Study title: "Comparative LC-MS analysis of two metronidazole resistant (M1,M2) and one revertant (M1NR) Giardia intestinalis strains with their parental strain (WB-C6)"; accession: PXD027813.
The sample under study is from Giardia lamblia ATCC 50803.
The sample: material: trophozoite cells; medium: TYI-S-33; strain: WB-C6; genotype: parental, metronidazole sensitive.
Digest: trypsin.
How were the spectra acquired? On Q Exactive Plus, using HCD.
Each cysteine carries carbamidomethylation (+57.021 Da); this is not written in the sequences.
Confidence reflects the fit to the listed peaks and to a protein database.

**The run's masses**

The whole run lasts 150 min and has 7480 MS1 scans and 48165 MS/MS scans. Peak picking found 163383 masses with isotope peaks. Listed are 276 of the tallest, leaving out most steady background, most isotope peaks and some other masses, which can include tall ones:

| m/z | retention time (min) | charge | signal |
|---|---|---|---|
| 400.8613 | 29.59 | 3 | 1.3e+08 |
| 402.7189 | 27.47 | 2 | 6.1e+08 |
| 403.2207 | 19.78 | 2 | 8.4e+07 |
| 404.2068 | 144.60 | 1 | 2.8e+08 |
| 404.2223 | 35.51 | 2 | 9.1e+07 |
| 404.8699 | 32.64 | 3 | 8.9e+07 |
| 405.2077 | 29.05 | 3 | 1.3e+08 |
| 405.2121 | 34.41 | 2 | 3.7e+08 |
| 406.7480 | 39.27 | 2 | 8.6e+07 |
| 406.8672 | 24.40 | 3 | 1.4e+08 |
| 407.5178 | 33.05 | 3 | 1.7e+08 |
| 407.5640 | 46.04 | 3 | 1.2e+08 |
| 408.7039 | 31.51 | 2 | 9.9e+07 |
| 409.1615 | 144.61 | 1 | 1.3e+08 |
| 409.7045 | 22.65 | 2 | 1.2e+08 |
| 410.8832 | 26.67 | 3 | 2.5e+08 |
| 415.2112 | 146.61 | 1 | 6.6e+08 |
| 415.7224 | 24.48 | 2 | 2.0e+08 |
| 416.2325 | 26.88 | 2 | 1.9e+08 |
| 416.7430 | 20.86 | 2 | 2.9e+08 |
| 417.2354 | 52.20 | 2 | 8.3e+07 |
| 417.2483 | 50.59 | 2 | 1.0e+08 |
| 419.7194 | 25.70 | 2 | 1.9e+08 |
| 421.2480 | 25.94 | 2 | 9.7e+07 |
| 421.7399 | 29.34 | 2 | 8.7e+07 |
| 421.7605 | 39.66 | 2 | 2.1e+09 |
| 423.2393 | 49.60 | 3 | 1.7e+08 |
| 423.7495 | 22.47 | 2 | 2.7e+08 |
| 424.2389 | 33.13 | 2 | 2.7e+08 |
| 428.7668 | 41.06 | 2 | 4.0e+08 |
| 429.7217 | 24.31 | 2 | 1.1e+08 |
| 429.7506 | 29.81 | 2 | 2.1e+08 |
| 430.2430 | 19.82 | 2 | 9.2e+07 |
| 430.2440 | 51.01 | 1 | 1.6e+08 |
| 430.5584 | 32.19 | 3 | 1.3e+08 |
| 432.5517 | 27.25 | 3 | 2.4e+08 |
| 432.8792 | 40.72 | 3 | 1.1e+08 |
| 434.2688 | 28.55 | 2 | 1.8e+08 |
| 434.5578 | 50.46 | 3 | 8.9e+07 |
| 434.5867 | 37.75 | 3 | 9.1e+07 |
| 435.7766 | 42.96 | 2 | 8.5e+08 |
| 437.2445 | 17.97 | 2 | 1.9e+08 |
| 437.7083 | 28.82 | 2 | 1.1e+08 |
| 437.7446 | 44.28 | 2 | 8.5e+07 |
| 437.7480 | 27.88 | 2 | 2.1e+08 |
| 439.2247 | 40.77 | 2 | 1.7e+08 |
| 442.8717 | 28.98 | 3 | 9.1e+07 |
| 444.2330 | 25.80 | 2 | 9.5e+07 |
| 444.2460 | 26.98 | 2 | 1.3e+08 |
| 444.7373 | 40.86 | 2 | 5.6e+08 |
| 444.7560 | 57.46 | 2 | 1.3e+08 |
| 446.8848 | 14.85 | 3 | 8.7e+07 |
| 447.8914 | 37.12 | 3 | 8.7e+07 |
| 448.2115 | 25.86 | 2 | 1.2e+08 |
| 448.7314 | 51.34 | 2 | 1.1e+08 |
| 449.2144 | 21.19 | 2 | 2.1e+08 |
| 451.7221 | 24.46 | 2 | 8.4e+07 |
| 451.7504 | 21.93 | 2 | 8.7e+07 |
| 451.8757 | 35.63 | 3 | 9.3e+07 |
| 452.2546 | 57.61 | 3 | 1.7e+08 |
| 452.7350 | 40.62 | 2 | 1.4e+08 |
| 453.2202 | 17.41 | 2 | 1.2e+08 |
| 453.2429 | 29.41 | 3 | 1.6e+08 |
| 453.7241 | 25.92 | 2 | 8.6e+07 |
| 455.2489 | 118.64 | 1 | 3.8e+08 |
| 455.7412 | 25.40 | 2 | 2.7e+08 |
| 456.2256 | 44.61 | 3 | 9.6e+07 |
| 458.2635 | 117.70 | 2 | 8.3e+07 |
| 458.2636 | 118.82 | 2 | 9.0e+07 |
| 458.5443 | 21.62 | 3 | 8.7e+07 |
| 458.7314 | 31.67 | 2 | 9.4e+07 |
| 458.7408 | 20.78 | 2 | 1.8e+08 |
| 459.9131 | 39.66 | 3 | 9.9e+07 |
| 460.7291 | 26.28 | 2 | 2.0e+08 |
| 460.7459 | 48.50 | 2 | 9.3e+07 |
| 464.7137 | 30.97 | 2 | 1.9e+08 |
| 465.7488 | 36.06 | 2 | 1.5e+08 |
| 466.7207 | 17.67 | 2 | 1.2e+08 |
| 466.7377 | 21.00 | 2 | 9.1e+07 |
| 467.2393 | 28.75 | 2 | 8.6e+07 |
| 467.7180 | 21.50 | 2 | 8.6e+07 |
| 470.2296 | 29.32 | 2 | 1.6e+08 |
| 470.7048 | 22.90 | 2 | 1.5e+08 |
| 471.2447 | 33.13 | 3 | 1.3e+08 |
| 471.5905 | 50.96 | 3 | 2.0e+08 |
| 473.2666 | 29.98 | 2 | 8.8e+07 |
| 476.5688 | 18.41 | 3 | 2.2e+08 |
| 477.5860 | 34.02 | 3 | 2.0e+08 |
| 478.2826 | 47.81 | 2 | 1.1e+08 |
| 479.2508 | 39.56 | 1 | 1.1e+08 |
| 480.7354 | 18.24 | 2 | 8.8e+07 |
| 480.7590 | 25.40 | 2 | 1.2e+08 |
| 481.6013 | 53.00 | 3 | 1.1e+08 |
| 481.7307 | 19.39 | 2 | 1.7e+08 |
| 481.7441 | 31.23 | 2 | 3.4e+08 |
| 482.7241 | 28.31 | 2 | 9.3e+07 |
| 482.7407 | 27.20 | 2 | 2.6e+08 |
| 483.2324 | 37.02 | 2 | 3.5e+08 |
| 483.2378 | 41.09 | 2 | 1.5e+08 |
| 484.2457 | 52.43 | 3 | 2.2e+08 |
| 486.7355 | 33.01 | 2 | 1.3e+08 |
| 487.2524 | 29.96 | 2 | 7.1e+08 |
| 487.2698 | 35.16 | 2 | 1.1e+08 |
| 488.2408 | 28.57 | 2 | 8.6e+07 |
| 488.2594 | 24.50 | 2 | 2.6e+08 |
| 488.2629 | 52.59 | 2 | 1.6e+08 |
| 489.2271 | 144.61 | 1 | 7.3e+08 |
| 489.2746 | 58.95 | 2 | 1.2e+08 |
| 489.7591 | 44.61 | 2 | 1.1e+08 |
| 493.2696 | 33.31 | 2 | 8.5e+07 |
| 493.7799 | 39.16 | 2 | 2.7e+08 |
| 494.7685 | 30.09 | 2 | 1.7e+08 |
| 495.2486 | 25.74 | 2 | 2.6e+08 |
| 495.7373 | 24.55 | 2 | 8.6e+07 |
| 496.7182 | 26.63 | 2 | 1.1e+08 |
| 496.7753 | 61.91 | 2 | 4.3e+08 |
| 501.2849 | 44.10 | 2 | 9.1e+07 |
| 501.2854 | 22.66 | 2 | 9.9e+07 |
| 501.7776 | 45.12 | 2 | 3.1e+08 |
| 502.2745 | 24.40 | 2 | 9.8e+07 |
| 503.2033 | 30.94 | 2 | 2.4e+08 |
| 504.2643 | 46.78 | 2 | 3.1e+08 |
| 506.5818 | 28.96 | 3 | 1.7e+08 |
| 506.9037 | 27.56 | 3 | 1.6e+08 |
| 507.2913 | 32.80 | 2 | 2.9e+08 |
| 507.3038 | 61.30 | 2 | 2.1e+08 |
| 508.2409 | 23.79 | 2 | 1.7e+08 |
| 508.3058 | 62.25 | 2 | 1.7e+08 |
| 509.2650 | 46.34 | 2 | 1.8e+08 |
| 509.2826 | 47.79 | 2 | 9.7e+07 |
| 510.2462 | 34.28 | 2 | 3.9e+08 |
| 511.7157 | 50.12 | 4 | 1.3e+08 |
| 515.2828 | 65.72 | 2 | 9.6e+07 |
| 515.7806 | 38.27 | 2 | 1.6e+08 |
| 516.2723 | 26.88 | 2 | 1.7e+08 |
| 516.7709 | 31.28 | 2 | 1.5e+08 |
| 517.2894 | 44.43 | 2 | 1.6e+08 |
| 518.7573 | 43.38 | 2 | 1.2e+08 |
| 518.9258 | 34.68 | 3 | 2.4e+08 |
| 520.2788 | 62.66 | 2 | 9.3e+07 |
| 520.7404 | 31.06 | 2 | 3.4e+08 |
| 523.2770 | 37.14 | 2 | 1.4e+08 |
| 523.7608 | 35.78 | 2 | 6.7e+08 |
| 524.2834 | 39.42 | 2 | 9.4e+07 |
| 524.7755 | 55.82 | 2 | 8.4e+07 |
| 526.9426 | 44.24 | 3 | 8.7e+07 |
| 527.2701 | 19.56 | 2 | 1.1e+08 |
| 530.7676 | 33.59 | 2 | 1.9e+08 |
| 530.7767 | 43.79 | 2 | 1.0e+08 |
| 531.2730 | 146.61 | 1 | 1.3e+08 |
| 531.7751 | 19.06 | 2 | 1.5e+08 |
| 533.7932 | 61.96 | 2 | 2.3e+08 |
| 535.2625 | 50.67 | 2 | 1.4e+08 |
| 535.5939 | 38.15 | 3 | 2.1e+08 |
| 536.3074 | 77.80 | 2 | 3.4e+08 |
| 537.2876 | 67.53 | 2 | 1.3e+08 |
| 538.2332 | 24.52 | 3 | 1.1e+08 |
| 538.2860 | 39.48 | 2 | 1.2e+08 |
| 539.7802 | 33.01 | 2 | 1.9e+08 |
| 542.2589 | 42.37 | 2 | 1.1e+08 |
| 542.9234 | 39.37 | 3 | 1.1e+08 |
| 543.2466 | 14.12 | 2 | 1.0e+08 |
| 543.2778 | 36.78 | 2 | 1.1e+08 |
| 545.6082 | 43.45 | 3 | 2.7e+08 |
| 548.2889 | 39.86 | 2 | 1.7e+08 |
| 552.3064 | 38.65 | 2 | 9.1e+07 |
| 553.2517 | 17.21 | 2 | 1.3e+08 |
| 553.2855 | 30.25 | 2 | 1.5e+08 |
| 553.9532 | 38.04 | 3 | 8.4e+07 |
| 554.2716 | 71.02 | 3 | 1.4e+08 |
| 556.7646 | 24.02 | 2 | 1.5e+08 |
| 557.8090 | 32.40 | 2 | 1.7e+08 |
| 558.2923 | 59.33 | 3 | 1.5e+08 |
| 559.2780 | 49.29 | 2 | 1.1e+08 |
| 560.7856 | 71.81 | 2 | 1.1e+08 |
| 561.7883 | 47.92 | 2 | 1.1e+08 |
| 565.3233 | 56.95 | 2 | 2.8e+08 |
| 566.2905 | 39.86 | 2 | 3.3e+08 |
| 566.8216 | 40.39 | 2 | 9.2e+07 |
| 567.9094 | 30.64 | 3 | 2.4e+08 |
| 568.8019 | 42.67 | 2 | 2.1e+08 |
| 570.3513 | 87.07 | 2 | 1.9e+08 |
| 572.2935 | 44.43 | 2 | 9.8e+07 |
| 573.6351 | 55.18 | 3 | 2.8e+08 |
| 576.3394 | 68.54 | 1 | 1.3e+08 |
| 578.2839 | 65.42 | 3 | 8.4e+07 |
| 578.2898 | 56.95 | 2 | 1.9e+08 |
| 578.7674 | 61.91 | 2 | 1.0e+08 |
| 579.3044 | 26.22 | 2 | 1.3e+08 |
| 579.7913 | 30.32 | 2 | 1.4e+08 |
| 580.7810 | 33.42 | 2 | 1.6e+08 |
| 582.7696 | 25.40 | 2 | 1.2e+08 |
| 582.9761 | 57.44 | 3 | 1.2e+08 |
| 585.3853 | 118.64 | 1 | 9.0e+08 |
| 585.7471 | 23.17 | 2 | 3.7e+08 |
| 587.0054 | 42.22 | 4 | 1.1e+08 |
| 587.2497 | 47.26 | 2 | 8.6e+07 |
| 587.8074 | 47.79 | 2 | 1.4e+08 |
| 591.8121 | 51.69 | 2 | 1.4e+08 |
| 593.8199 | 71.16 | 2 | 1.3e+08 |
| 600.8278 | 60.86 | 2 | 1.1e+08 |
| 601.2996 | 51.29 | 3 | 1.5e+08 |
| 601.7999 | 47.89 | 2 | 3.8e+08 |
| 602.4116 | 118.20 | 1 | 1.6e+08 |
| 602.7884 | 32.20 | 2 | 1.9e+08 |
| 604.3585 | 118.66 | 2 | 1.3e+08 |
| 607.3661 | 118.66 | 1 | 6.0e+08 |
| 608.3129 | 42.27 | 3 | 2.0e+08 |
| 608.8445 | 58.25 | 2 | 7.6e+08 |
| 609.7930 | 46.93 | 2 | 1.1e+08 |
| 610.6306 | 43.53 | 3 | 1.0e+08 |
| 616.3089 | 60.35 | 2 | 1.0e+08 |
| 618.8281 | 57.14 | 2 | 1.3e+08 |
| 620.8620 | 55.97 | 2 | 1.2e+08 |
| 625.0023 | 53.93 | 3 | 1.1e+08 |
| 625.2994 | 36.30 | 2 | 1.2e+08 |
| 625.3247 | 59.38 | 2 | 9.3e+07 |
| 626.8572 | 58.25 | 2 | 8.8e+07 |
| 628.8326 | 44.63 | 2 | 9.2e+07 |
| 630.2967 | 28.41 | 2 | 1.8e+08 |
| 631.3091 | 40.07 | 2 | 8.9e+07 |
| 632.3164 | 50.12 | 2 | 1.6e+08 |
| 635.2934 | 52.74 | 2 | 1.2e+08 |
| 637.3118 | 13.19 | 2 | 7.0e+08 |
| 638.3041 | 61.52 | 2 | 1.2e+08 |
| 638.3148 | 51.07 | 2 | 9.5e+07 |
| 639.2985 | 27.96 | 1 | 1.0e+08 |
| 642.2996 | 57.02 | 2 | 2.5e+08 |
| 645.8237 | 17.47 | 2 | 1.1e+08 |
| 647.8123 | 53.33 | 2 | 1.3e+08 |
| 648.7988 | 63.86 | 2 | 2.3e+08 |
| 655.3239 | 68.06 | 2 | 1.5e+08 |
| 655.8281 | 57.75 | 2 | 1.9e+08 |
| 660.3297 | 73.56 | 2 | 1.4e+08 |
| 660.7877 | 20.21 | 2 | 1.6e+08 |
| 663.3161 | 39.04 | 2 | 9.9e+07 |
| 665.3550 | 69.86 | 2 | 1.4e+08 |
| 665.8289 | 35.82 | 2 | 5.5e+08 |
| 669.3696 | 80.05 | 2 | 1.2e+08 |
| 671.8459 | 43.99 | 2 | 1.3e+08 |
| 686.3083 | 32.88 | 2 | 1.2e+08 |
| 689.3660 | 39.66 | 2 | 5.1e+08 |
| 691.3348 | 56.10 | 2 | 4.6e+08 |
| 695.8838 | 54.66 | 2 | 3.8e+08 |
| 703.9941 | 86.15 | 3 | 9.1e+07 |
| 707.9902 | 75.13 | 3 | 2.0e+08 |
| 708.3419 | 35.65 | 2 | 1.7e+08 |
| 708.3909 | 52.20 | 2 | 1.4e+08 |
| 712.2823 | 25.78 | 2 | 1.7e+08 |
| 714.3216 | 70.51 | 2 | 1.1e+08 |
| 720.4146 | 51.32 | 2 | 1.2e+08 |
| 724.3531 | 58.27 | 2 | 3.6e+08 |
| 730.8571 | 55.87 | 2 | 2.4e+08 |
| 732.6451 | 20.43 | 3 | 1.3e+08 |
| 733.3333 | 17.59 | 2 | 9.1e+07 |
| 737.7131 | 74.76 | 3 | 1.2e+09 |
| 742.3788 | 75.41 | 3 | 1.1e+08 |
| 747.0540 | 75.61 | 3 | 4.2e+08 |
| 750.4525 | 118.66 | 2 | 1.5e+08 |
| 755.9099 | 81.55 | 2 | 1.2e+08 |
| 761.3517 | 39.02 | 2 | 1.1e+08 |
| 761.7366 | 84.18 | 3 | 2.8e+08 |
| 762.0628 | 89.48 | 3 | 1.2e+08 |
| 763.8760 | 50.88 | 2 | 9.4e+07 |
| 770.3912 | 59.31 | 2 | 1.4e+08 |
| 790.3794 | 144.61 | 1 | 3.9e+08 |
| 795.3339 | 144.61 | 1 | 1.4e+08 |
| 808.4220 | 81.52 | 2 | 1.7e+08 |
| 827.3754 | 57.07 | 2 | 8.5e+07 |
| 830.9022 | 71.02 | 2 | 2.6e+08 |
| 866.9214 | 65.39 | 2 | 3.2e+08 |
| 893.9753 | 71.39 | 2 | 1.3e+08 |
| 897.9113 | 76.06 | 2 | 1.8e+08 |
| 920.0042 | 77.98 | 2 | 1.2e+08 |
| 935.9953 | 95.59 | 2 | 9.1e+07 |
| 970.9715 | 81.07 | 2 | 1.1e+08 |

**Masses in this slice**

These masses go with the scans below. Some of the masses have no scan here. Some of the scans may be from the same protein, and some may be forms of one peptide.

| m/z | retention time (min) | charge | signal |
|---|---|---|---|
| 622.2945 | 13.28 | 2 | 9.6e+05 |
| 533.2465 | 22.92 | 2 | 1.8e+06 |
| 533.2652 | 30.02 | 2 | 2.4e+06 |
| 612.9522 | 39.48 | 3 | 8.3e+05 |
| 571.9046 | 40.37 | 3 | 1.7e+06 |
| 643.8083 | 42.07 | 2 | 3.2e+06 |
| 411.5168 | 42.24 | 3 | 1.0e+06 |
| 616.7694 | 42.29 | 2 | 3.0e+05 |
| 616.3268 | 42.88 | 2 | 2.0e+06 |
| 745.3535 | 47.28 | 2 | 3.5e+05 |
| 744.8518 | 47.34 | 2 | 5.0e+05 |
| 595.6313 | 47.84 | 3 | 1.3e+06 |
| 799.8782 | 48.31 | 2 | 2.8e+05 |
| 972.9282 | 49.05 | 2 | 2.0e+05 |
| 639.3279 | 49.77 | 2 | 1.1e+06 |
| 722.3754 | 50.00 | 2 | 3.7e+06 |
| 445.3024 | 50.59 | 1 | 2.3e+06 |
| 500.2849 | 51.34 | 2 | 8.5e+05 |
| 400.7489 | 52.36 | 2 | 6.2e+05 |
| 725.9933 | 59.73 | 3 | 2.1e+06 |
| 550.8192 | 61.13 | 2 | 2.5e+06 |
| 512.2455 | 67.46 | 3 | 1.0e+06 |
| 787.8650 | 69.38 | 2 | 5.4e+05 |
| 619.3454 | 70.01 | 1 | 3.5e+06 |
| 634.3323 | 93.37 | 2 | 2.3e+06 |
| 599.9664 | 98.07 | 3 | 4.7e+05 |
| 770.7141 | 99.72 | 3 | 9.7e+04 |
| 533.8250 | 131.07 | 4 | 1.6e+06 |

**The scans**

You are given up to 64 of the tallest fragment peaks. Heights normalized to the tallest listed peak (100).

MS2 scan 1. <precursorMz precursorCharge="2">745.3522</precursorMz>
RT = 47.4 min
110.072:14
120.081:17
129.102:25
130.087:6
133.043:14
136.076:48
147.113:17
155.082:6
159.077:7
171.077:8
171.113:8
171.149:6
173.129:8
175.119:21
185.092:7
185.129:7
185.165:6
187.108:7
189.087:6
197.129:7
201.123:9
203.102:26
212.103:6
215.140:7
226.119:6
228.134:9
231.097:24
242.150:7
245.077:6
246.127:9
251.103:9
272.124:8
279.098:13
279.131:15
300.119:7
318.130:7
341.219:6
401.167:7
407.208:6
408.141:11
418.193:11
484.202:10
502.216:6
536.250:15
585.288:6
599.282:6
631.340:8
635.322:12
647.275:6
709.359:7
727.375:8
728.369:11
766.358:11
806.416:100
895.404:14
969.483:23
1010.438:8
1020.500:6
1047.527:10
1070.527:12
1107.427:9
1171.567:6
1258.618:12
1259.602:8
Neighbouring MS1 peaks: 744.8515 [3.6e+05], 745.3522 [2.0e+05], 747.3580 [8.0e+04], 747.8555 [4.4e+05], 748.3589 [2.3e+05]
Possible peptides:
- TESTTYPSGYNLR selected as M+1	0.99
From: DNA topoisomerase (GL50803_0015190, A8B577)
Assigned peaks: 175.119 y1; 709.359 y6; 806.416 y7; 969.483 y8; 1070.527 y9; 1171.567 y10; 1258.618 y11; 231.097 b2; 318.130 b3; 300.119 b3-H2O; 401.167 b4-H2O; 502.216 b5-H2O; 203.102 a2; 136.076 Y immonium

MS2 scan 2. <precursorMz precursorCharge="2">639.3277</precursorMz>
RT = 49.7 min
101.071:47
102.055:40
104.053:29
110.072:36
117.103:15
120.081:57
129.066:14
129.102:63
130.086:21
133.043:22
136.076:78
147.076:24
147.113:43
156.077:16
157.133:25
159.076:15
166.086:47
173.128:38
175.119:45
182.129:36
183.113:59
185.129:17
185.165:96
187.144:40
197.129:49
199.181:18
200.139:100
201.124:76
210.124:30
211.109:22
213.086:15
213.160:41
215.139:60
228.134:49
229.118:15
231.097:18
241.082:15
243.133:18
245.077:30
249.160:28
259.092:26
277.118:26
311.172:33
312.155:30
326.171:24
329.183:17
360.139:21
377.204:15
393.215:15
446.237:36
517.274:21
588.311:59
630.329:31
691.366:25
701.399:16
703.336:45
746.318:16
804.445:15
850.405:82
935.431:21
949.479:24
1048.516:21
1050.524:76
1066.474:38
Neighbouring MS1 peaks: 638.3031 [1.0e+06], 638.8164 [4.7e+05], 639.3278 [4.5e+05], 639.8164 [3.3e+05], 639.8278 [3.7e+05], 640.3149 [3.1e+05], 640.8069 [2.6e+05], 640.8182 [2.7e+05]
Possible peptides:
- QVTVFDAAPSSR	0.99
From: Uncharacterized protein (GL50803_0016916, A8B9I2)
Assigned peaks: 175.119 y1; 446.237 y4; 517.274 y5; 588.311 y6; 703.336 y7; 850.405 y8; 949.479 y9; 1050.524 y10; 228.134 b2; 329.183 b3; 210.124 b2-H2O; 211.109 b2-NH3; 311.172 b3-H2O; 312.155 b3-NH3; 101.071 a1; 200.139 a2; 630.329 precursor-H2O 2+; 120.081 F immonium

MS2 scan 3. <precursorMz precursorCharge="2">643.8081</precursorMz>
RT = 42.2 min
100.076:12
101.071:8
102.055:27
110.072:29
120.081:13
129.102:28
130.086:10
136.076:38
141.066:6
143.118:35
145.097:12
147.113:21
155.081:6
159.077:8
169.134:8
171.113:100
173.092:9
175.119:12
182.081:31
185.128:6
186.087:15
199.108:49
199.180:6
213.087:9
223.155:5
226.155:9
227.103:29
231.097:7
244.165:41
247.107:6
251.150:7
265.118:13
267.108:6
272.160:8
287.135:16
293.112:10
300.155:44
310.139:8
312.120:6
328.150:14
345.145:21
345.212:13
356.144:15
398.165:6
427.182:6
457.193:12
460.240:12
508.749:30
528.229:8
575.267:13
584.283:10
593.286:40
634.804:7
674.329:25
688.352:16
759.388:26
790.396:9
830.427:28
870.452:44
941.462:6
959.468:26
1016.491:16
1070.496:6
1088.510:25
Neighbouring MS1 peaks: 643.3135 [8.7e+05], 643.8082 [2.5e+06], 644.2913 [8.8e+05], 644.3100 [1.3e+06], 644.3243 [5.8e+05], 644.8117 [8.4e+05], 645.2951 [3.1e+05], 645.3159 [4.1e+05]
Possible peptides:
- TPEEAALDDTPK	0.99
From: Uncharacterized protein (GL50803_0016916, A8B9I2)
Assigned peaks: 147.113 y1; 244.165 y2; 345.212 y3; 460.240 y4; 575.267 y5; 688.352 y6; 759.388 y7; 830.427 y8; 959.468 y9; 1088.510 y10; 593.286 y11 2+; 199.108 b2; 328.150 b3; 457.193 b4; 528.229 b5; 129.102 y1-H2O; 130.086 y1-NH3; 226.155 y2-H2O; 941.462 y9-H2O; 1070.496 y10-H2O; 584.283 y11-H2O 2+; 310.139 b3-H2O; 171.113 a2; 300.155 a3; 634.804 precursor-H2O 2+; 185.128 internal AL; 227.103 internal PE; 356.144 internal PEE; 427.182 internal PEEA; 102.055 E immonium

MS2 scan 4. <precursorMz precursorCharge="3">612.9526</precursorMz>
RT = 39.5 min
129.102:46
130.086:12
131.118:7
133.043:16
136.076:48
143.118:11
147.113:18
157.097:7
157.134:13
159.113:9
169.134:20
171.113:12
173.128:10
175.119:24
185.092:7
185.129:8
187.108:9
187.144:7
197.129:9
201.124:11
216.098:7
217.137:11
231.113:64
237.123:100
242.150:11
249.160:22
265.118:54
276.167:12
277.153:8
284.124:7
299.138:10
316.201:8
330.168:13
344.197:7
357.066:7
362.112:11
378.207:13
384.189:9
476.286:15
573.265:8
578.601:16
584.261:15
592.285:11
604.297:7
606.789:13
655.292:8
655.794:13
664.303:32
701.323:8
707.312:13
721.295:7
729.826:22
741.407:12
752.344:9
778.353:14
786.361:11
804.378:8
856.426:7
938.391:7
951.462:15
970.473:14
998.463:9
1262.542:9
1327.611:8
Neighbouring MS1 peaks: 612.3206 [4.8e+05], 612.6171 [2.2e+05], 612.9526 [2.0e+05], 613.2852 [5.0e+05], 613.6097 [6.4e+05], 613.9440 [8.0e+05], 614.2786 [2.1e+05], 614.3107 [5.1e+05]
Possible peptides:
- TYLMN(deam)GNANDQHTVTR selected as M+1	0.90
From: Uncharacterized protein (GL50803_0016916, A8B9I2)
Assigned peaks: 175.119 y1; 276.167 y2; 476.286 y4; 741.407 y6; 856.426 y7; 970.473 y8; 606.789 y11 2+; 1327.611 y12; 664.303 y12 2+; 729.826 y13 2+; 786.361 y14 2+; 265.118 b2; 378.207 b3; 655.292 y12-H2O 2+; 655.794 y12-NH3 2+; 237.123 a2; 173.128 internal TV-CO; 201.124 internal TV; 249.160 internal YL-CO; 277.153 internal YL; 136.076 Y immonium

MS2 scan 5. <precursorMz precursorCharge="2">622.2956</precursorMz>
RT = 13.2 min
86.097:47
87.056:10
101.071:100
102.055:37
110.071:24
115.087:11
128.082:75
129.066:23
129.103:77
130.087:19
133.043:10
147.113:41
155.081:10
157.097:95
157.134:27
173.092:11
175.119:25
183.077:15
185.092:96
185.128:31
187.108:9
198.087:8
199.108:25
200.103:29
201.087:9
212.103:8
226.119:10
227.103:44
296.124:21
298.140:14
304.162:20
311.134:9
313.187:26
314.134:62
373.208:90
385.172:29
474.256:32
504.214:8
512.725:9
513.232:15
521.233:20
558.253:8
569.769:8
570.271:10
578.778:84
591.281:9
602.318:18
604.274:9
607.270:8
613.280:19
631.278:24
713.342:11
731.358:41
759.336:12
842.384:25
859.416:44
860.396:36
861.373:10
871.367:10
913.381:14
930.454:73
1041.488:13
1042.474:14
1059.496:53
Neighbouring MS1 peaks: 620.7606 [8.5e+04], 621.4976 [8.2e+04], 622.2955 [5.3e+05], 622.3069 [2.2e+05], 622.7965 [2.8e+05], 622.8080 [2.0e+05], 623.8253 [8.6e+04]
Possible peptides:
- SPEAQEQTPEK	0.99
From: DNA topoisomerase (GL50803_0015190, A8B577)
Assigned peaks: 147.113 y1; 373.208 y3; 474.256 y4; 602.318 y5; 731.358 y6; 859.416 y7; 930.454 y8; 1059.496 y9; 578.778 y10 2+; 185.092 b2; 314.134 b3; 385.172 b4; 513.232 b5; 129.103 y1-H2O; 130.087 y1-NH3; 713.342 y6-H2O; 842.384 y7-NH3; 1041.488 y9-H2O; 1042.474 y9-NH3; 569.769 y10-H2O 2+; 296.124 b3-H2O; 157.097 a2; 173.092 internal EA-CO; 183.077 internal EA-H2O; 199.108 internal TP; 200.103 internal AQ; 201.087 internal EA; 227.103 internal PE; 298.140 internal PEA; 101.071 Q immonium; 102.055 E immonium; 570.271 y10-H2O 2+ M+1

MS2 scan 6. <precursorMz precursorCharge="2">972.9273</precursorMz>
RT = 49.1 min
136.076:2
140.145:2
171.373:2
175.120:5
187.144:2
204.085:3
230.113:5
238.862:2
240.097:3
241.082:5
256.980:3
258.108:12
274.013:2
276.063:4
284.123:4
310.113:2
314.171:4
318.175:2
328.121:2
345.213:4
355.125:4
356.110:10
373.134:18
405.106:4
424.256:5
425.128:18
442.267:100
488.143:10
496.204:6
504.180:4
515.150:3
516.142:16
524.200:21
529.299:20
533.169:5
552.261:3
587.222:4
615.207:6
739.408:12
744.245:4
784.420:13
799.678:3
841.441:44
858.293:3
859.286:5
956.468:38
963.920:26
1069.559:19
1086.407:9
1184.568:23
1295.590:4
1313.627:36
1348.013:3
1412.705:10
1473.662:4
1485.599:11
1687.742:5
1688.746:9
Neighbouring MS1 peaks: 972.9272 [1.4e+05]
Possible peptides:
- QEDCVEDLDGPSASPPTK	0.99
From: non-specific serine/threonine protein kinase (GL50803_0015514, A8B2R7)
Assigned peaks: 345.213 y3; 442.267 y4; 529.299 y5; 784.420 y8; 841.441 y9; 956.468 y10; 1069.559 y11; 1184.568 y12; 1313.627 y13; 1412.705 y14; 1687.742 y16; 258.108 b2; 373.134 b3; 533.169 b4; 424.256 y4-H2O; 1295.590 y13-H2O; 240.097 b2-H2O; 241.082 b2-NH3; 355.125 b3-H2O; 356.110 b3-NH3; 515.150 b4-H2O; 516.142 b4-NH3; 615.207 b5-NH3; 744.245 b6-NH3; 858.293 b7-H2O; 859.286 b7-NH3; 1086.407 b9-H2O; 1485.599 b14-H2O; 230.113 a2; 963.920 precursor-H2O 2+; 276.063 internal DC; 405.106 internal EDC; 1688.746 y16 M+1

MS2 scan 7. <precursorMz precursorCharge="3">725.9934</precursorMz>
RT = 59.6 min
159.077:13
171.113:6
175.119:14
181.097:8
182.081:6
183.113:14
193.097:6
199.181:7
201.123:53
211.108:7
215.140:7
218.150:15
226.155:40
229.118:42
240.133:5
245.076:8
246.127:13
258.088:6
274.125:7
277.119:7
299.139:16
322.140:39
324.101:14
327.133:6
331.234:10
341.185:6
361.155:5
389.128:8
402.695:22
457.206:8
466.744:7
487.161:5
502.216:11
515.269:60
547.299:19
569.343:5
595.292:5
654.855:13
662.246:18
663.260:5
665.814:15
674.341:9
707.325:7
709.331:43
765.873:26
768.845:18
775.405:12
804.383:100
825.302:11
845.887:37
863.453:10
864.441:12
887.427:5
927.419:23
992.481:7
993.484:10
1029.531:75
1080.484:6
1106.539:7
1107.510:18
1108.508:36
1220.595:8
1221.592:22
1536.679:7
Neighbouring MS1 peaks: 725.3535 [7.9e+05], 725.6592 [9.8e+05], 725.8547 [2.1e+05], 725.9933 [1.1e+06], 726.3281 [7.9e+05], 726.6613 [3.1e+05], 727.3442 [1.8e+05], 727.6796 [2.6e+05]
Possible peptides:
- TGYYCLSGEDPKPCPAGFR selected as M+1	0.99
From: Uncharacterized protein (GL50803_0016916, A8B9I2)
Assigned peaks: 175.119 y1; 547.299 y5; 707.325 y6; 804.383 y7; 402.695 y7 2+; 466.744 y8 2+; 1029.531 y9; 515.269 y9 2+; 665.814 y12 2+; 709.331 y13 2+; 765.873 y14 2+; 845.887 y15 2+; 927.419 y16 2+; 159.077 b2; 322.140 b3; 183.113 internal LS-H2O; 201.123 internal LS; 226.155 internal PK; 245.076 internal ED; 299.139 internal YY-CO; 324.101 internal YC; 327.133 internal YY; 341.185 internal DPK; 361.155 internal CLS; 389.128 internal SGED; 487.161 internal YYC

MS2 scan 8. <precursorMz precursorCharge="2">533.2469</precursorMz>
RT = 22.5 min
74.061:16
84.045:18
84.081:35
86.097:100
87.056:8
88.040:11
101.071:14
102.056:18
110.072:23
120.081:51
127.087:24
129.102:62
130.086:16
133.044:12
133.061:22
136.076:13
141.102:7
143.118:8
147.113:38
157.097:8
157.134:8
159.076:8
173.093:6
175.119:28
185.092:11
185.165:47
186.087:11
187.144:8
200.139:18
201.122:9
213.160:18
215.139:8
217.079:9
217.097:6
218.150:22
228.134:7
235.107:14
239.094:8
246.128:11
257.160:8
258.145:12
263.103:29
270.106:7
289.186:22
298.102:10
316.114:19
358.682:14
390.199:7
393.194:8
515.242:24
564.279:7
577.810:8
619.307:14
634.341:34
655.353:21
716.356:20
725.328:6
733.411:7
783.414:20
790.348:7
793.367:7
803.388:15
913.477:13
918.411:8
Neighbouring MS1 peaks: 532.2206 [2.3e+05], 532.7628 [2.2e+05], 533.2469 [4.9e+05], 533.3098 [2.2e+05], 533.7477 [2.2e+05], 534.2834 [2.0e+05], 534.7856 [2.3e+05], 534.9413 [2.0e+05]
Possible peptides:
- FDSPSAANEK	0.99
From: Uncharacterized protein (GL50803_0016916, A8B9I2)
Assigned peaks: 147.113 y1; 390.199 y3; 619.307 y6; 716.356 y7; 358.682 y7 2+; 803.388 y8; 918.411 y9; 263.103 b2; 129.102 y1-H2O; 130.086 y1-NH3; 258.145 y2-H2O; 515.242 y5-NH3; 393.194 y8-H2O 2+; 235.107 a2; 84.045 E-H2O immonium; 84.081 K-NH3 immonium; 87.056 N immonium; 88.040 D immonium; 102.056 E immonium; 120.081 F immonium

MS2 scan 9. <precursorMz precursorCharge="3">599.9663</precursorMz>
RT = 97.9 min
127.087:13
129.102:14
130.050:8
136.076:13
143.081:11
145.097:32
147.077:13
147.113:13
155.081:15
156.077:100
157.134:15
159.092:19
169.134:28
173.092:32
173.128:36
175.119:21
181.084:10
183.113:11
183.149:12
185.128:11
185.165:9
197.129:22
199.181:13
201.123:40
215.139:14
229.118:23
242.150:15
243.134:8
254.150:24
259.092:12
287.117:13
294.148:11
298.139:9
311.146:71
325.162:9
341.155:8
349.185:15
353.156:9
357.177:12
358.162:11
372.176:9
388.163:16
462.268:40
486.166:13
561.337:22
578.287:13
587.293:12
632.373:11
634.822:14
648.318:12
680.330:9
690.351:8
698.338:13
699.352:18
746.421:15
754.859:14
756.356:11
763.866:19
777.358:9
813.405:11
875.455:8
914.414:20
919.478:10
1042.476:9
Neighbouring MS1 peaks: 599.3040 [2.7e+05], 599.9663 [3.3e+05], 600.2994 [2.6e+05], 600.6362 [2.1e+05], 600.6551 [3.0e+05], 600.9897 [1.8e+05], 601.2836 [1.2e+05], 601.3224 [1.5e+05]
Possible peptides:
- ATVEELLQHEFITMH	0.99
From: non-specific serine/threonine protein kinase (GL50803_0015514, A8B2R7)
Assigned peaks: 156.077 y1; 287.117 y2; 388.163 y3; 648.318 y5; 777.358 y6; 914.414 y7; 1042.476 y8; 578.287 y9 2+; 634.822 y10 2+; 699.352 y11 2+; 763.866 y12 2+; 813.405 y13 2+; 173.092 b2; 690.351 y11-H2O 2+; 754.859 y12-H2O 2+; 155.081 b2-H2O; 254.150 b3-H2O; 145.097 a2; 358.162 internal VEE; 372.176 internal EEL

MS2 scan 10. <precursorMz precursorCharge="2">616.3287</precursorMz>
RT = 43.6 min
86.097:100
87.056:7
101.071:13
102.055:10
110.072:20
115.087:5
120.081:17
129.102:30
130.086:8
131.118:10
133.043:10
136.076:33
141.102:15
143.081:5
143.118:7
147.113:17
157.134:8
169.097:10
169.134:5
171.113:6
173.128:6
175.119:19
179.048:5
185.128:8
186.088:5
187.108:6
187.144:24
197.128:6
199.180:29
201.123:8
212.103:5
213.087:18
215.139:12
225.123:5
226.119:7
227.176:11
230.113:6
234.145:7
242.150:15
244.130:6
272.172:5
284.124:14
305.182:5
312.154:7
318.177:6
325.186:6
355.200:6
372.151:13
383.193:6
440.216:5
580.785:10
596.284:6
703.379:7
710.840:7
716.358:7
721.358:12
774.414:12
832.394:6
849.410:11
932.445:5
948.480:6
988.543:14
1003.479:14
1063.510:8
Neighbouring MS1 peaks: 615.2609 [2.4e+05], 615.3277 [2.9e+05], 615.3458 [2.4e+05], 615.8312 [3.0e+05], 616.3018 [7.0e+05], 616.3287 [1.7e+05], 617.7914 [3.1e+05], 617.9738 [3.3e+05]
Possible peptides:
- IIANSINDVDR selected as M+2	0.40
From: Uncharacterized protein (GL50803_0016916, A8B9I2), if the peptide is right
Assigned peaks: 175.119 y1; 932.445 y8; 1003.479 y9; 227.176 b2; 199.180 a2; 86.097 L/I immonium; 87.056 N immonium

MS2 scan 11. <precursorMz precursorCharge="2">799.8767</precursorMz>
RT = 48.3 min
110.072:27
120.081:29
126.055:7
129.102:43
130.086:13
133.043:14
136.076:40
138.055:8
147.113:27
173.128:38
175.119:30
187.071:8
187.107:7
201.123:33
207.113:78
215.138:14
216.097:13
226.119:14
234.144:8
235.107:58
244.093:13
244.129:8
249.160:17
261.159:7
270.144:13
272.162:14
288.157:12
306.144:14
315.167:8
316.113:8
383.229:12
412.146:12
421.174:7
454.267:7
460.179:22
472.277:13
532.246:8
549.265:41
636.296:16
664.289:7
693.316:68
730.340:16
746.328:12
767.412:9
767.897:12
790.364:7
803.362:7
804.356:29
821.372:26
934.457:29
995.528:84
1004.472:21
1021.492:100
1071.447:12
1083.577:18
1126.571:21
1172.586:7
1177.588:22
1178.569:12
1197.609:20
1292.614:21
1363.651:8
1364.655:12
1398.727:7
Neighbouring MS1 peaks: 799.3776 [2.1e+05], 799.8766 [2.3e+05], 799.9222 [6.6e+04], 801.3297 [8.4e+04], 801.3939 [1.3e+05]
Possible peptides:
- SFADGVSLQGSSNNSK selected as M+1	0.99
From: Uncharacterized protein (GL50803_0016916, A8B9I2)
Assigned peaks: 147.113 y1; 234.144 y2; 549.265 y5; 636.296 y6; 693.316 y7; 821.372 y8; 934.457 y9; 1021.492 y10; 1177.588 y12; 1292.614 y13; 1363.651 y14; 235.107 b2; 306.144 b3; 421.174 b4; 664.289 b7; 129.102 y1-H2O; 130.086 y1-NH3; 532.246 y5-NH3; 803.362 y8-H2O; 804.356 y8-NH3; 1004.472 y10-NH3; 460.179 b5-H2O; 207.113 a2; 790.364 precursor-H2O 2+; 173.128 internal SL-CO; 187.071 internal AD; 187.107 internal VS; 201.123 internal SL; 226.119 internal GVS-H2O; 244.093 internal ADG; 244.129 internal GVS; 120.081 F immonium; 1364.655 y14 M+1

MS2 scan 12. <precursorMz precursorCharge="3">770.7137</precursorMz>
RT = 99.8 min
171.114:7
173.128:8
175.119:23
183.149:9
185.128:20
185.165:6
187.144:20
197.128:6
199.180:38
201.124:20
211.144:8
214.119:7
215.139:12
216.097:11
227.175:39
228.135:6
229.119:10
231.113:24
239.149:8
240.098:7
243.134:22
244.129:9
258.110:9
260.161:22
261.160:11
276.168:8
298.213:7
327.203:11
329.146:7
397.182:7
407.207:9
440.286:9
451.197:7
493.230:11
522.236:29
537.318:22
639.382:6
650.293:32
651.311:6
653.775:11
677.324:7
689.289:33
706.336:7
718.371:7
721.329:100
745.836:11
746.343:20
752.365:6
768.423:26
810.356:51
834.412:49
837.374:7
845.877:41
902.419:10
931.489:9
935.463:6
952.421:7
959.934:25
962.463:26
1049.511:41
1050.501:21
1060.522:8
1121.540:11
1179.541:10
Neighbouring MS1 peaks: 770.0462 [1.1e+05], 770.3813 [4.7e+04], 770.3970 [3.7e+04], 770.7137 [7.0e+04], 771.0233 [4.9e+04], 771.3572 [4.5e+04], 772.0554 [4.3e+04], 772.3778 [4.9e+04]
Possible peptides:
- ILAAAAQEYEQASQIAQDMTR selected as M+2	0.99
From: non-specific serine/threonine protein kinase (GL50803_0015514, A8B2R7)
Assigned peaks: 175.119 y1; 276.168 y2; 407.207 y3; 522.236 y4; 650.293 y5; 721.329 y6; 834.412 y7; 962.463 y8; 1049.511 y9; 227.175 b2; 298.213 b3; 440.286 b5; 639.382 b7; 768.423 b8; 931.489 b9; 1060.522 b10; 199.180 a2; 185.128 internal LA; 214.119 internal AAA; 216.097 internal SQ; 240.098 internal QE-H2O; 258.110 internal QE; 327.203 internal LAAA; 329.146 internal AQE

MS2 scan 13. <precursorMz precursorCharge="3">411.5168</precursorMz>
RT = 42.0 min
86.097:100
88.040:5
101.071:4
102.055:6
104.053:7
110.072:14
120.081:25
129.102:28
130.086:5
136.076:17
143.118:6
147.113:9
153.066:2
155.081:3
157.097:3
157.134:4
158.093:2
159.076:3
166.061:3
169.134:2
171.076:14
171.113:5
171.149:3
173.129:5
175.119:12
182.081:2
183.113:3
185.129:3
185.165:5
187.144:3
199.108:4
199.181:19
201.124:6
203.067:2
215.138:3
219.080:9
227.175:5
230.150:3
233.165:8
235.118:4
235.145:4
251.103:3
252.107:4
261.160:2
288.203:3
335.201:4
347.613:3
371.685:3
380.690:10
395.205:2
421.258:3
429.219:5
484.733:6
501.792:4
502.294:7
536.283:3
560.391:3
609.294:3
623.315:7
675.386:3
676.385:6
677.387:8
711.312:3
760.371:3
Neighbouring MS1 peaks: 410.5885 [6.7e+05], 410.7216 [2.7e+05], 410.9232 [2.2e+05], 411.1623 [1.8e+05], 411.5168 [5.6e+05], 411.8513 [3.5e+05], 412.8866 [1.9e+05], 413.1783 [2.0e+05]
Possible peptides:
- DMEPHSDVFR	0.99
From: Uncharacterized protein (GL50803_0016916, A8B9I2)
Assigned peaks: 175.119 y1; 421.258 y3; 536.283 y4; 623.315 y5; 760.371 y6; 380.690 y6 2+; 429.219 y7 2+; 158.093 y1-NH3; 371.685 y6-H2O 2+; 484.733 y8-H2O 2+; 88.040 a1; 219.080 a2; 102.055 E immonium; 104.053 M immonium; 110.072 H immonium; 120.081 F immonium

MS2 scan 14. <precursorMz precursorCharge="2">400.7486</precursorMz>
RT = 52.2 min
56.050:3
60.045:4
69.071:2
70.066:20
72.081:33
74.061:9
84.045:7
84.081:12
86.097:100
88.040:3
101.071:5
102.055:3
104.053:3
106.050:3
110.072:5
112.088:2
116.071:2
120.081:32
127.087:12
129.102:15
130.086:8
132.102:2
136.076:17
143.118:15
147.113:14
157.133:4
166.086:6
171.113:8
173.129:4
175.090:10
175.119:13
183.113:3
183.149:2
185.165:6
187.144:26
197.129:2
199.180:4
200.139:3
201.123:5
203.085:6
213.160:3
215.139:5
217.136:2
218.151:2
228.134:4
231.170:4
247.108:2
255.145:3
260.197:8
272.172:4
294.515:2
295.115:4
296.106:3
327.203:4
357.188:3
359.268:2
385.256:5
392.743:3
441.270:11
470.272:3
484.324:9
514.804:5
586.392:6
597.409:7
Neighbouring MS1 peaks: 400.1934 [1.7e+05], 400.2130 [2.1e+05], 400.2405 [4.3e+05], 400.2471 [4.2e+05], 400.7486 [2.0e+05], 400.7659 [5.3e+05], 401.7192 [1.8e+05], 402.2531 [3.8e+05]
Possible peptides:
- AMIVIPR selected as M+1	0.80
From: non-specific serine/threonine protein kinase (GL50803_0015514, A8B2R7), if the peptide is right
Assigned peaks: 175.119 y1; 272.172 y2; 385.256 y3; 484.324 y4; 597.409 y5; 203.085 b2; 255.145 y2-NH3; 175.090 a2; 70.066 P immonium; 72.081 V immonium; 86.097 L/I immonium; 104.053 M immonium; 112.088 R-NH3 immonium

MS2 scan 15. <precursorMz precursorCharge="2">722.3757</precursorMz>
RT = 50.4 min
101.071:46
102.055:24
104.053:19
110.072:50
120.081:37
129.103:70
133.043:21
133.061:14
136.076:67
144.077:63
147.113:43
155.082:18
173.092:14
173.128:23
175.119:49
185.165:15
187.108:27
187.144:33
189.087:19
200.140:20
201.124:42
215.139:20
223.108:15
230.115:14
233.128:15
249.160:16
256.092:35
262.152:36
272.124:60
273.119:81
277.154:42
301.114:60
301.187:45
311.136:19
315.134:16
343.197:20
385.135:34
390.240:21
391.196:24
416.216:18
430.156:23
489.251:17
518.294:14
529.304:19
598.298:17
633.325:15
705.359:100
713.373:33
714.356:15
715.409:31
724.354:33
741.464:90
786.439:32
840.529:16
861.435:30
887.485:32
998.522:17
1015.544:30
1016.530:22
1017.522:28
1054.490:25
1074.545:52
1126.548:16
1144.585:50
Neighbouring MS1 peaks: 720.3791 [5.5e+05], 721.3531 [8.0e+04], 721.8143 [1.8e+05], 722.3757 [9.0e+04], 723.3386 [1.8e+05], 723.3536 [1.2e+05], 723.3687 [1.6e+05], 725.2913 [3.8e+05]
Possible peptides:
- QGESSDVPVGTIVR	0.90
From: non-specific serine/threonine protein kinase (GL50803_0015514, A8B2R7)
Assigned peaks: 175.119 y1; 741.464 y7; 840.529 y8; 315.134 b3; 385.135 b4-NH3; 101.071 a1; 713.373 precursor-H2O 2+; 102.055 E immonium

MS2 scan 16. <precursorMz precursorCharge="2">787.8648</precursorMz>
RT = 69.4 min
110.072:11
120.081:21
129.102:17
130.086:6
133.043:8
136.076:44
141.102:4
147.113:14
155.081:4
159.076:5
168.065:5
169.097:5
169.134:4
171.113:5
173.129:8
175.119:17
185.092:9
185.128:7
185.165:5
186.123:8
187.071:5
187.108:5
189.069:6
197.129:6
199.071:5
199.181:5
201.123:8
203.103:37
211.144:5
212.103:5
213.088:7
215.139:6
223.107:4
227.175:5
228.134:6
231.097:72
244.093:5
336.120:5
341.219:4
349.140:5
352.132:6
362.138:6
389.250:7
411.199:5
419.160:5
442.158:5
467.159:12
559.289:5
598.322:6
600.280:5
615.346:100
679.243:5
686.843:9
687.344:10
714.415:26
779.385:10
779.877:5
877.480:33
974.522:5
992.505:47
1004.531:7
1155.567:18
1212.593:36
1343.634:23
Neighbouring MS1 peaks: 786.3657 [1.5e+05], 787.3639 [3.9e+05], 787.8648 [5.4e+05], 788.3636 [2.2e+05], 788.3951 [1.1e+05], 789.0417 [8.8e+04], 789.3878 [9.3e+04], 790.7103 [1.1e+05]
Possible peptides:
- TEMGYDYVPETIR selected as M+1	0.99
From: Uncharacterized protein (GL50803_0016916, A8B9I2)
Assigned peaks: 175.119 y1; 389.250 y3; 615.346 y5; 714.415 y6; 877.480 y7; 992.505 y8; 1155.567 y9; 1212.593 y10; 1343.634 y11; 231.097 b2; 362.138 b3; 419.160 b4; 598.322 y5-NH3; 213.088 b2-H2O; 679.243 b6-H2O; 203.103 a2; 169.134 internal VP-CO; 189.069 internal MG; 197.129 internal VP; 215.139 internal TI; 336.120 internal GYD; 352.132 internal MGY; 442.158 internal YDY; 467.159 internal MGYD; 136.076 Y immonium

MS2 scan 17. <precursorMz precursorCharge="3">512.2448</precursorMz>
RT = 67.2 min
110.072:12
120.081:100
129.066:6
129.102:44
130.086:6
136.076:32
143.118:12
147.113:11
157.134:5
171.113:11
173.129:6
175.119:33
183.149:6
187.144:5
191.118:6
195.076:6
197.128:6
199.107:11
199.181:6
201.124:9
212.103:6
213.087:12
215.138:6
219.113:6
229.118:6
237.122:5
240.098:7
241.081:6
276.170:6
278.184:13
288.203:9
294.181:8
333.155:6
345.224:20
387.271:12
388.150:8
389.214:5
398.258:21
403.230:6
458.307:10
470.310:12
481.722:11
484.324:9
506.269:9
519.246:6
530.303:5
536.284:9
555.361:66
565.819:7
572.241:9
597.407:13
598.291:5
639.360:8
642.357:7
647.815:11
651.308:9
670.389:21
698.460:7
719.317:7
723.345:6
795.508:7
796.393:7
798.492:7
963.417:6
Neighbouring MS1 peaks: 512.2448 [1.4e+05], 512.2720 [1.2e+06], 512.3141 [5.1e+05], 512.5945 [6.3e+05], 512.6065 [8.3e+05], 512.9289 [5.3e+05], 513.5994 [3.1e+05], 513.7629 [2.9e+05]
Possible peptides:
- QPHSDVFADFVDR selected as M+2	0.50
From: non-specific serine/threonine protein kinase (GL50803_0015514, A8B2R7), if the peptide is right
Assigned peaks: 175.119 y1; 389.214 y3; 536.284 y4; 651.308 y5; 519.246 y4-NH3; 110.072 H immonium; 120.081 F immonium

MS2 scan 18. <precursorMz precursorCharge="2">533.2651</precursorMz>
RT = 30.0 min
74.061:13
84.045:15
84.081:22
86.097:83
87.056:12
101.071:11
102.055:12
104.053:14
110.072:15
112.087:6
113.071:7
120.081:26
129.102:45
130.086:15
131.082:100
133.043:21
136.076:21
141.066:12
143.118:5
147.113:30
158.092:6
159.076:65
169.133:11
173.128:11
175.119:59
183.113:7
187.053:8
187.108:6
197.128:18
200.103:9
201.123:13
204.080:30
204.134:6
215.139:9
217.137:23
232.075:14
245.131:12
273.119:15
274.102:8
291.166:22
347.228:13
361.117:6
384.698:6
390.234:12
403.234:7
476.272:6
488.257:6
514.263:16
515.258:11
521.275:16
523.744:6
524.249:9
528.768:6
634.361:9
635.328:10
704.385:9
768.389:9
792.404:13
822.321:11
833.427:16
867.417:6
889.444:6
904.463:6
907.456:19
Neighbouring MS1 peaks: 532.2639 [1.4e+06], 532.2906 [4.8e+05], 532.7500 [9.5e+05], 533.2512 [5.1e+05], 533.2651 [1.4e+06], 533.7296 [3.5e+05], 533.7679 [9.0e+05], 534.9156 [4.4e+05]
Possible peptides:
- SADGTIMVSGK	0.99
From: Uncharacterized protein (GL50803_0016916, A8B9I2)
Assigned peaks: 147.113 y1; 204.134 y2; 291.166 y3; 390.234 y4; 521.275 y5; 634.361 y6; 907.456 y9; 159.076 b2; 274.102 b3; 129.102 y1-H2O; 130.086 y1-NH3; 187.108 y2-NH3; 889.444 y9-H2O; 141.066 b2-H2O; 131.082 a2; 74.061 T immonium; 84.081 K-NH3 immonium; 86.097 L/I immonium; 104.053 M immonium

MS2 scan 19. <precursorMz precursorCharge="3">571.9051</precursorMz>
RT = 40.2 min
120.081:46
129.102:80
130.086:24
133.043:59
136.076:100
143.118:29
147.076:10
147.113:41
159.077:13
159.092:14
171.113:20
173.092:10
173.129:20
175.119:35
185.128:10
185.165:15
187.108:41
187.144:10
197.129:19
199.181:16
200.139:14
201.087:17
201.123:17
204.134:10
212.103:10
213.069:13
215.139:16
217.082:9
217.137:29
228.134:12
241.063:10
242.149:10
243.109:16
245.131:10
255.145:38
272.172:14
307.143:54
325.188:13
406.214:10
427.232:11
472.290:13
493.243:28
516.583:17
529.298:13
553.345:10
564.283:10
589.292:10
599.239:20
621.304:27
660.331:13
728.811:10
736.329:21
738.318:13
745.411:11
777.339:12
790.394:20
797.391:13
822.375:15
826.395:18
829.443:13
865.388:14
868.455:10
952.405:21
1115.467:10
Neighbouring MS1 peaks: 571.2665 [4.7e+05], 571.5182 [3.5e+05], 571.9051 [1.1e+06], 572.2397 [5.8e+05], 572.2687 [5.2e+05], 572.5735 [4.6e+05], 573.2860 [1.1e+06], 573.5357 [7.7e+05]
Possible peptides:
- CPFGHYSEDGASVCK	0.99
From: Uncharacterized protein (GL50803_0016916, A8B9I2)
Assigned peaks: 147.113 y1; 307.143 y2; 406.214 y3; 493.243 y4; 564.283 y5; 621.304 y6; 736.329 y7; 952.405 y9; 1115.467 y10; 728.811 y13 2+; 777.339 y14 2+; 599.239 b5; 129.102 y1-H2O; 130.086 y1-NH3; 133.043 a1; 120.081 F immonium; 136.076 Y immonium

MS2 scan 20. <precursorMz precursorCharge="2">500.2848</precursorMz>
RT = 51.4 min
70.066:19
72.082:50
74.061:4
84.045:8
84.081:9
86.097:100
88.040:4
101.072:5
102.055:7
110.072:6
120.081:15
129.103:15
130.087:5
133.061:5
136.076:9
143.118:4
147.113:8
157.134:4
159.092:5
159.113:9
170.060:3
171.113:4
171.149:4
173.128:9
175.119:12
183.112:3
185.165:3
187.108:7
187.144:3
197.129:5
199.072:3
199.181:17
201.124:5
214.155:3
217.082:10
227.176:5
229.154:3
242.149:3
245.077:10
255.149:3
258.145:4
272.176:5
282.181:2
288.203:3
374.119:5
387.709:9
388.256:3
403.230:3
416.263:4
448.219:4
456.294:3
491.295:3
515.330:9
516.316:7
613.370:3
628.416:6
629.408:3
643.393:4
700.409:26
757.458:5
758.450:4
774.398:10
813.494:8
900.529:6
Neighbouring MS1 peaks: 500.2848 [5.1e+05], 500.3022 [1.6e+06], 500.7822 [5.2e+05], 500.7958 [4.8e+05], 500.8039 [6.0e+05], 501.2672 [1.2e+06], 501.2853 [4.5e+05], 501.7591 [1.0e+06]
Possible peptides:
- WLSPQQIK	0.95
From: non-specific serine/threonine protein kinase (GL50803_0015514, A8B2R7)
Assigned peaks: 147.113 y1; 388.256 y3; 516.316 y4; 613.370 y5; 700.409 y6; 813.494 y7; 129.103 y1-H2O; 130.087 y1-NH3; 272.176 a2; 70.066 P immonium; 84.045 Q-NH3 immonium; 84.081 K-NH3 immonium; 86.097 L/I immonium; 101.072 Q immonium; 159.092 W immonium

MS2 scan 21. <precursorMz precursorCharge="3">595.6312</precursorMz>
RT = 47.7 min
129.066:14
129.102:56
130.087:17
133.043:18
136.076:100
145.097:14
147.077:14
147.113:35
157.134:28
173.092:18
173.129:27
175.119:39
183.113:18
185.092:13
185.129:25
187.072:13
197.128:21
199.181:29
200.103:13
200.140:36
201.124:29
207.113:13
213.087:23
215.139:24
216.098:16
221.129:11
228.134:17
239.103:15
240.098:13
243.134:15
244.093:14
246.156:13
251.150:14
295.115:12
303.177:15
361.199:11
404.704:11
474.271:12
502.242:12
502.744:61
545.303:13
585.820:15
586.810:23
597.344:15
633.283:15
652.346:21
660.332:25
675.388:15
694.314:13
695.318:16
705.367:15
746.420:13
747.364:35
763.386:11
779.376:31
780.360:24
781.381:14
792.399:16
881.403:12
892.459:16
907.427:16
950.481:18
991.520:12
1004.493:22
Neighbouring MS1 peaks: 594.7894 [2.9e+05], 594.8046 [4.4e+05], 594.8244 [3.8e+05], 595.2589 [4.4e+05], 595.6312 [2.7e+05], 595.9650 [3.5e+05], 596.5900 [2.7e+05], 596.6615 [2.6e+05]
Possible peptides:
- NLDKPDQNLSDAVEAR	0.90
From: DNA topoisomerase (GL50803_0015190, A8B577)
Assigned peaks: 175.119 y1; 246.156 y2; 474.271 y4; 545.303 y5; 660.332 y6; 747.364 y7; 779.376 y14 2+; 228.134 b2; 907.427 b8-H2O; 200.140 a2

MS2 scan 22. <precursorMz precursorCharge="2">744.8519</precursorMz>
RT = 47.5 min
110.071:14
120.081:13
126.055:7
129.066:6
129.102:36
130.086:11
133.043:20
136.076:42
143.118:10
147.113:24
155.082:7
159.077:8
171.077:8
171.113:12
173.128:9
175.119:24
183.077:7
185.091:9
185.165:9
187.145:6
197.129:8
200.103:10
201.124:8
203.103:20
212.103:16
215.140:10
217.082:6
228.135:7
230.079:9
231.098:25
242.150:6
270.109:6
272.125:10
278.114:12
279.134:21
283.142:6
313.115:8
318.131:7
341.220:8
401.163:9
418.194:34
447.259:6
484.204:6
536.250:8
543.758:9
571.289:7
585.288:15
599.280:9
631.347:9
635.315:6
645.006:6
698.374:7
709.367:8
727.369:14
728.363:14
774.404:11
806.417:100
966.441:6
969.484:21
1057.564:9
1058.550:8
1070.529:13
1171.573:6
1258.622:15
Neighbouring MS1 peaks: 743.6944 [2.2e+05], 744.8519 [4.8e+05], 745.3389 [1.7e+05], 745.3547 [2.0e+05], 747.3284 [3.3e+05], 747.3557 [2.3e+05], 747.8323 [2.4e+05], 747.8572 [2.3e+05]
Possible peptides:
- TESTTYPSGYNLR	0.99
From: DNA topoisomerase (GL50803_0015190, A8B577)
Assigned peaks: 175.119 y1; 709.367 y6; 806.417 y7; 969.484 y8; 1070.529 y9; 1171.573 y10; 1258.622 y11; 231.098 b2; 318.131 b3; 401.163 b4-H2O; 203.103 a2; 136.076 Y immonium

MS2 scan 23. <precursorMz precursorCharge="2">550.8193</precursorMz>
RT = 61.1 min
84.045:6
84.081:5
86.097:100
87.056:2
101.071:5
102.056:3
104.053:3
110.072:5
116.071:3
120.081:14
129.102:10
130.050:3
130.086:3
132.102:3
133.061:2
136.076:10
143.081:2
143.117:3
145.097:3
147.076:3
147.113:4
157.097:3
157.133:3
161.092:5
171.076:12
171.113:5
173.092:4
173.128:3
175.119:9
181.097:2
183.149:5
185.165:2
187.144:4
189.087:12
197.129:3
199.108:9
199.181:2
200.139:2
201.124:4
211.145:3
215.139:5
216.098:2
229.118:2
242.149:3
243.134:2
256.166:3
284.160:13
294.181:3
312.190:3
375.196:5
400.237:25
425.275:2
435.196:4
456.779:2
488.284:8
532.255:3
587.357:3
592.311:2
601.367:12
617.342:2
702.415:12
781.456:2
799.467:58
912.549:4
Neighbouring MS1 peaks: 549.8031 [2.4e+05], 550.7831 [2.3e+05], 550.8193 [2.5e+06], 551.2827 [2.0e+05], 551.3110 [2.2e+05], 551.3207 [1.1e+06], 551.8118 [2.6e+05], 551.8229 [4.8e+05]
Possible peptides:
- STLPTLIAER	0.99
From: non-specific serine/threonine protein kinase (GL50803_0015514, A8B2R7)
Assigned peaks: 175.119 y1; 375.196 y3; 488.284 y4; 601.367 y5; 702.415 y6; 799.467 y7; 400.237 y7 2+; 912.549 y8; 456.779 y8 2+; 189.087 b2; 781.456 y7-H2O; 171.076 b2-H2O; 284.160 b3-H2O; 161.092 a2; 171.113 internal PT-CO; 181.097 internal PT-H2O; 183.149 internal LP-CO; 187.144 internal TL-CO; 197.129 internal TL-H2O; 199.108 internal PT; 211.145 internal LP; 215.139 internal TL; 294.181 internal TLP-H2O; 312.190 internal TLP; 425.275 internal LPTL; 84.045 E-H2O immonium; 86.097 L/I immonium; 102.056 E immonium

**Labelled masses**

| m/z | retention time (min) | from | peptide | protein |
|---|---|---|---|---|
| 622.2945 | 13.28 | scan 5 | SPEAQEQTPEK | DNA topoisomerase (A8B577) |
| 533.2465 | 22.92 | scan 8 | FDSPSAANEK | Uncharacterized protein (A8B9I2) |
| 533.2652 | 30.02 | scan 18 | SADGTIMVSGK | Uncharacterized protein (A8B9I2) |
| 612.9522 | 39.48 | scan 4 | TYLMN(deam)GNANDQHTVTR selected as M+1 | Uncharacterized protein (A8B9I2) |
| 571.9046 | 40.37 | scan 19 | CPFGHYSEDGASVCK | Uncharacterized protein (A8B9I2) |
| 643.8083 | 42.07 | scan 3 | TPEEAALDDTPK | Uncharacterized protein (A8B9I2) |
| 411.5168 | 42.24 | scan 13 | DMEPHSDVFR | Uncharacterized protein (A8B9I2) |
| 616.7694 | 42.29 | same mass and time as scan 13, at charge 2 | DMEPHSDVFR | Uncharacterized protein (A8B9I2) |
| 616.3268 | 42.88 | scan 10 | IIANSINDVDR selected as M+2 (only a guess) | Uncharacterized protein (A8B9I2), if the peptide is right |
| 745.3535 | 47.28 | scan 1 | TESTTYPSGYNLR selected as M+1 | DNA topoisomerase (A8B577) |
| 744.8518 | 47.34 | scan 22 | TESTTYPSGYNLR | DNA topoisomerase (A8B577) |
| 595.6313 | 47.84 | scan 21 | NLDKPDQNLSDAVEAR | DNA topoisomerase (A8B577) |
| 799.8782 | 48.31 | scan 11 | SFADGVSLQGSSNNSK selected as M+1 | Uncharacterized protein (A8B9I2) |
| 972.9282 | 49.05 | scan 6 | QEDCVEDLDGPSASPPTK | non-specific serine/threonine protein kinase (A8B2R7) |
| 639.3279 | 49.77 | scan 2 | QVTVFDAAPSSR | Uncharacterized protein (A8B9I2) |
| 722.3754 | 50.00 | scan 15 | QGESSDVPVGTIVR | non-specific serine/threonine protein kinase (A8B2R7) |
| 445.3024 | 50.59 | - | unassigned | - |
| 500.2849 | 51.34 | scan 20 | WLSPQQIK | non-specific serine/threonine protein kinase (A8B2R7) |
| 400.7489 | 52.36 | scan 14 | AMIVIPR selected as M+1 (uncertain) | non-specific serine/threonine protein kinase (A8B2R7), if the peptide is right |
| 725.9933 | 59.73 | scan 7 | TGYYCLSGEDPKPCPAGFR selected as M+1 | Uncharacterized protein (A8B9I2) |
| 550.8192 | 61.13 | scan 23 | STLPTLIAER | non-specific serine/threonine protein kinase (A8B2R7) |
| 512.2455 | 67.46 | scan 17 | QPHSDVFADFVDR selected as M+2 (uncertain) | non-specific serine/threonine protein kinase (A8B2R7), if the peptide is right |
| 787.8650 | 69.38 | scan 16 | TEMGYDYVPETIR selected as M+1 | Uncharacterized protein (A8B9I2) |
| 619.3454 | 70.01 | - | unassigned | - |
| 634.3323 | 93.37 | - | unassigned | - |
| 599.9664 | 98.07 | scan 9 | ATVEELLQHEFITMH | non-specific serine/threonine protein kinase (A8B2R7) |
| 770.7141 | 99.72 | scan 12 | ILAAAAQEYEQASQIAQDMTR selected as M+2 | non-specific serine/threonine protein kinase (A8B2R7) |
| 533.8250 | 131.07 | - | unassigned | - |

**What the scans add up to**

- Scans 1, 5, 21 and 22: 3 peptides of DNA topoisomerase (GL50803_0015190, A8B577). These scans cover residues 156-171, 331-343 and 805-815 of its 973 residues.
- Scans 2, 3, 4, 7, 8, 11, 13, 16, 18 and 19: 10 peptides of Uncharacterized protein (GL50803_0016916, A8B9I2). These scans cover residues 156-168, 316-331, 811-820, 1053-1064, 1144-1158, 1167-1176, 1219-1237, 1272-1282, 1451-1462 and 1620-1635 of its 1661 residues. Scan 10 may belong here too.
- Scans 6, 9, 12, 15, 20 and 23: 6 peptides of non-specific serine/threonine protein kinase (GL50803_0015514, A8B2R7). These scans cover residues 178-185, 264-278, 290-299, 359-372, 434-451 and 476-496 of its 527 residues. Scans 14 and 17 may belong here too.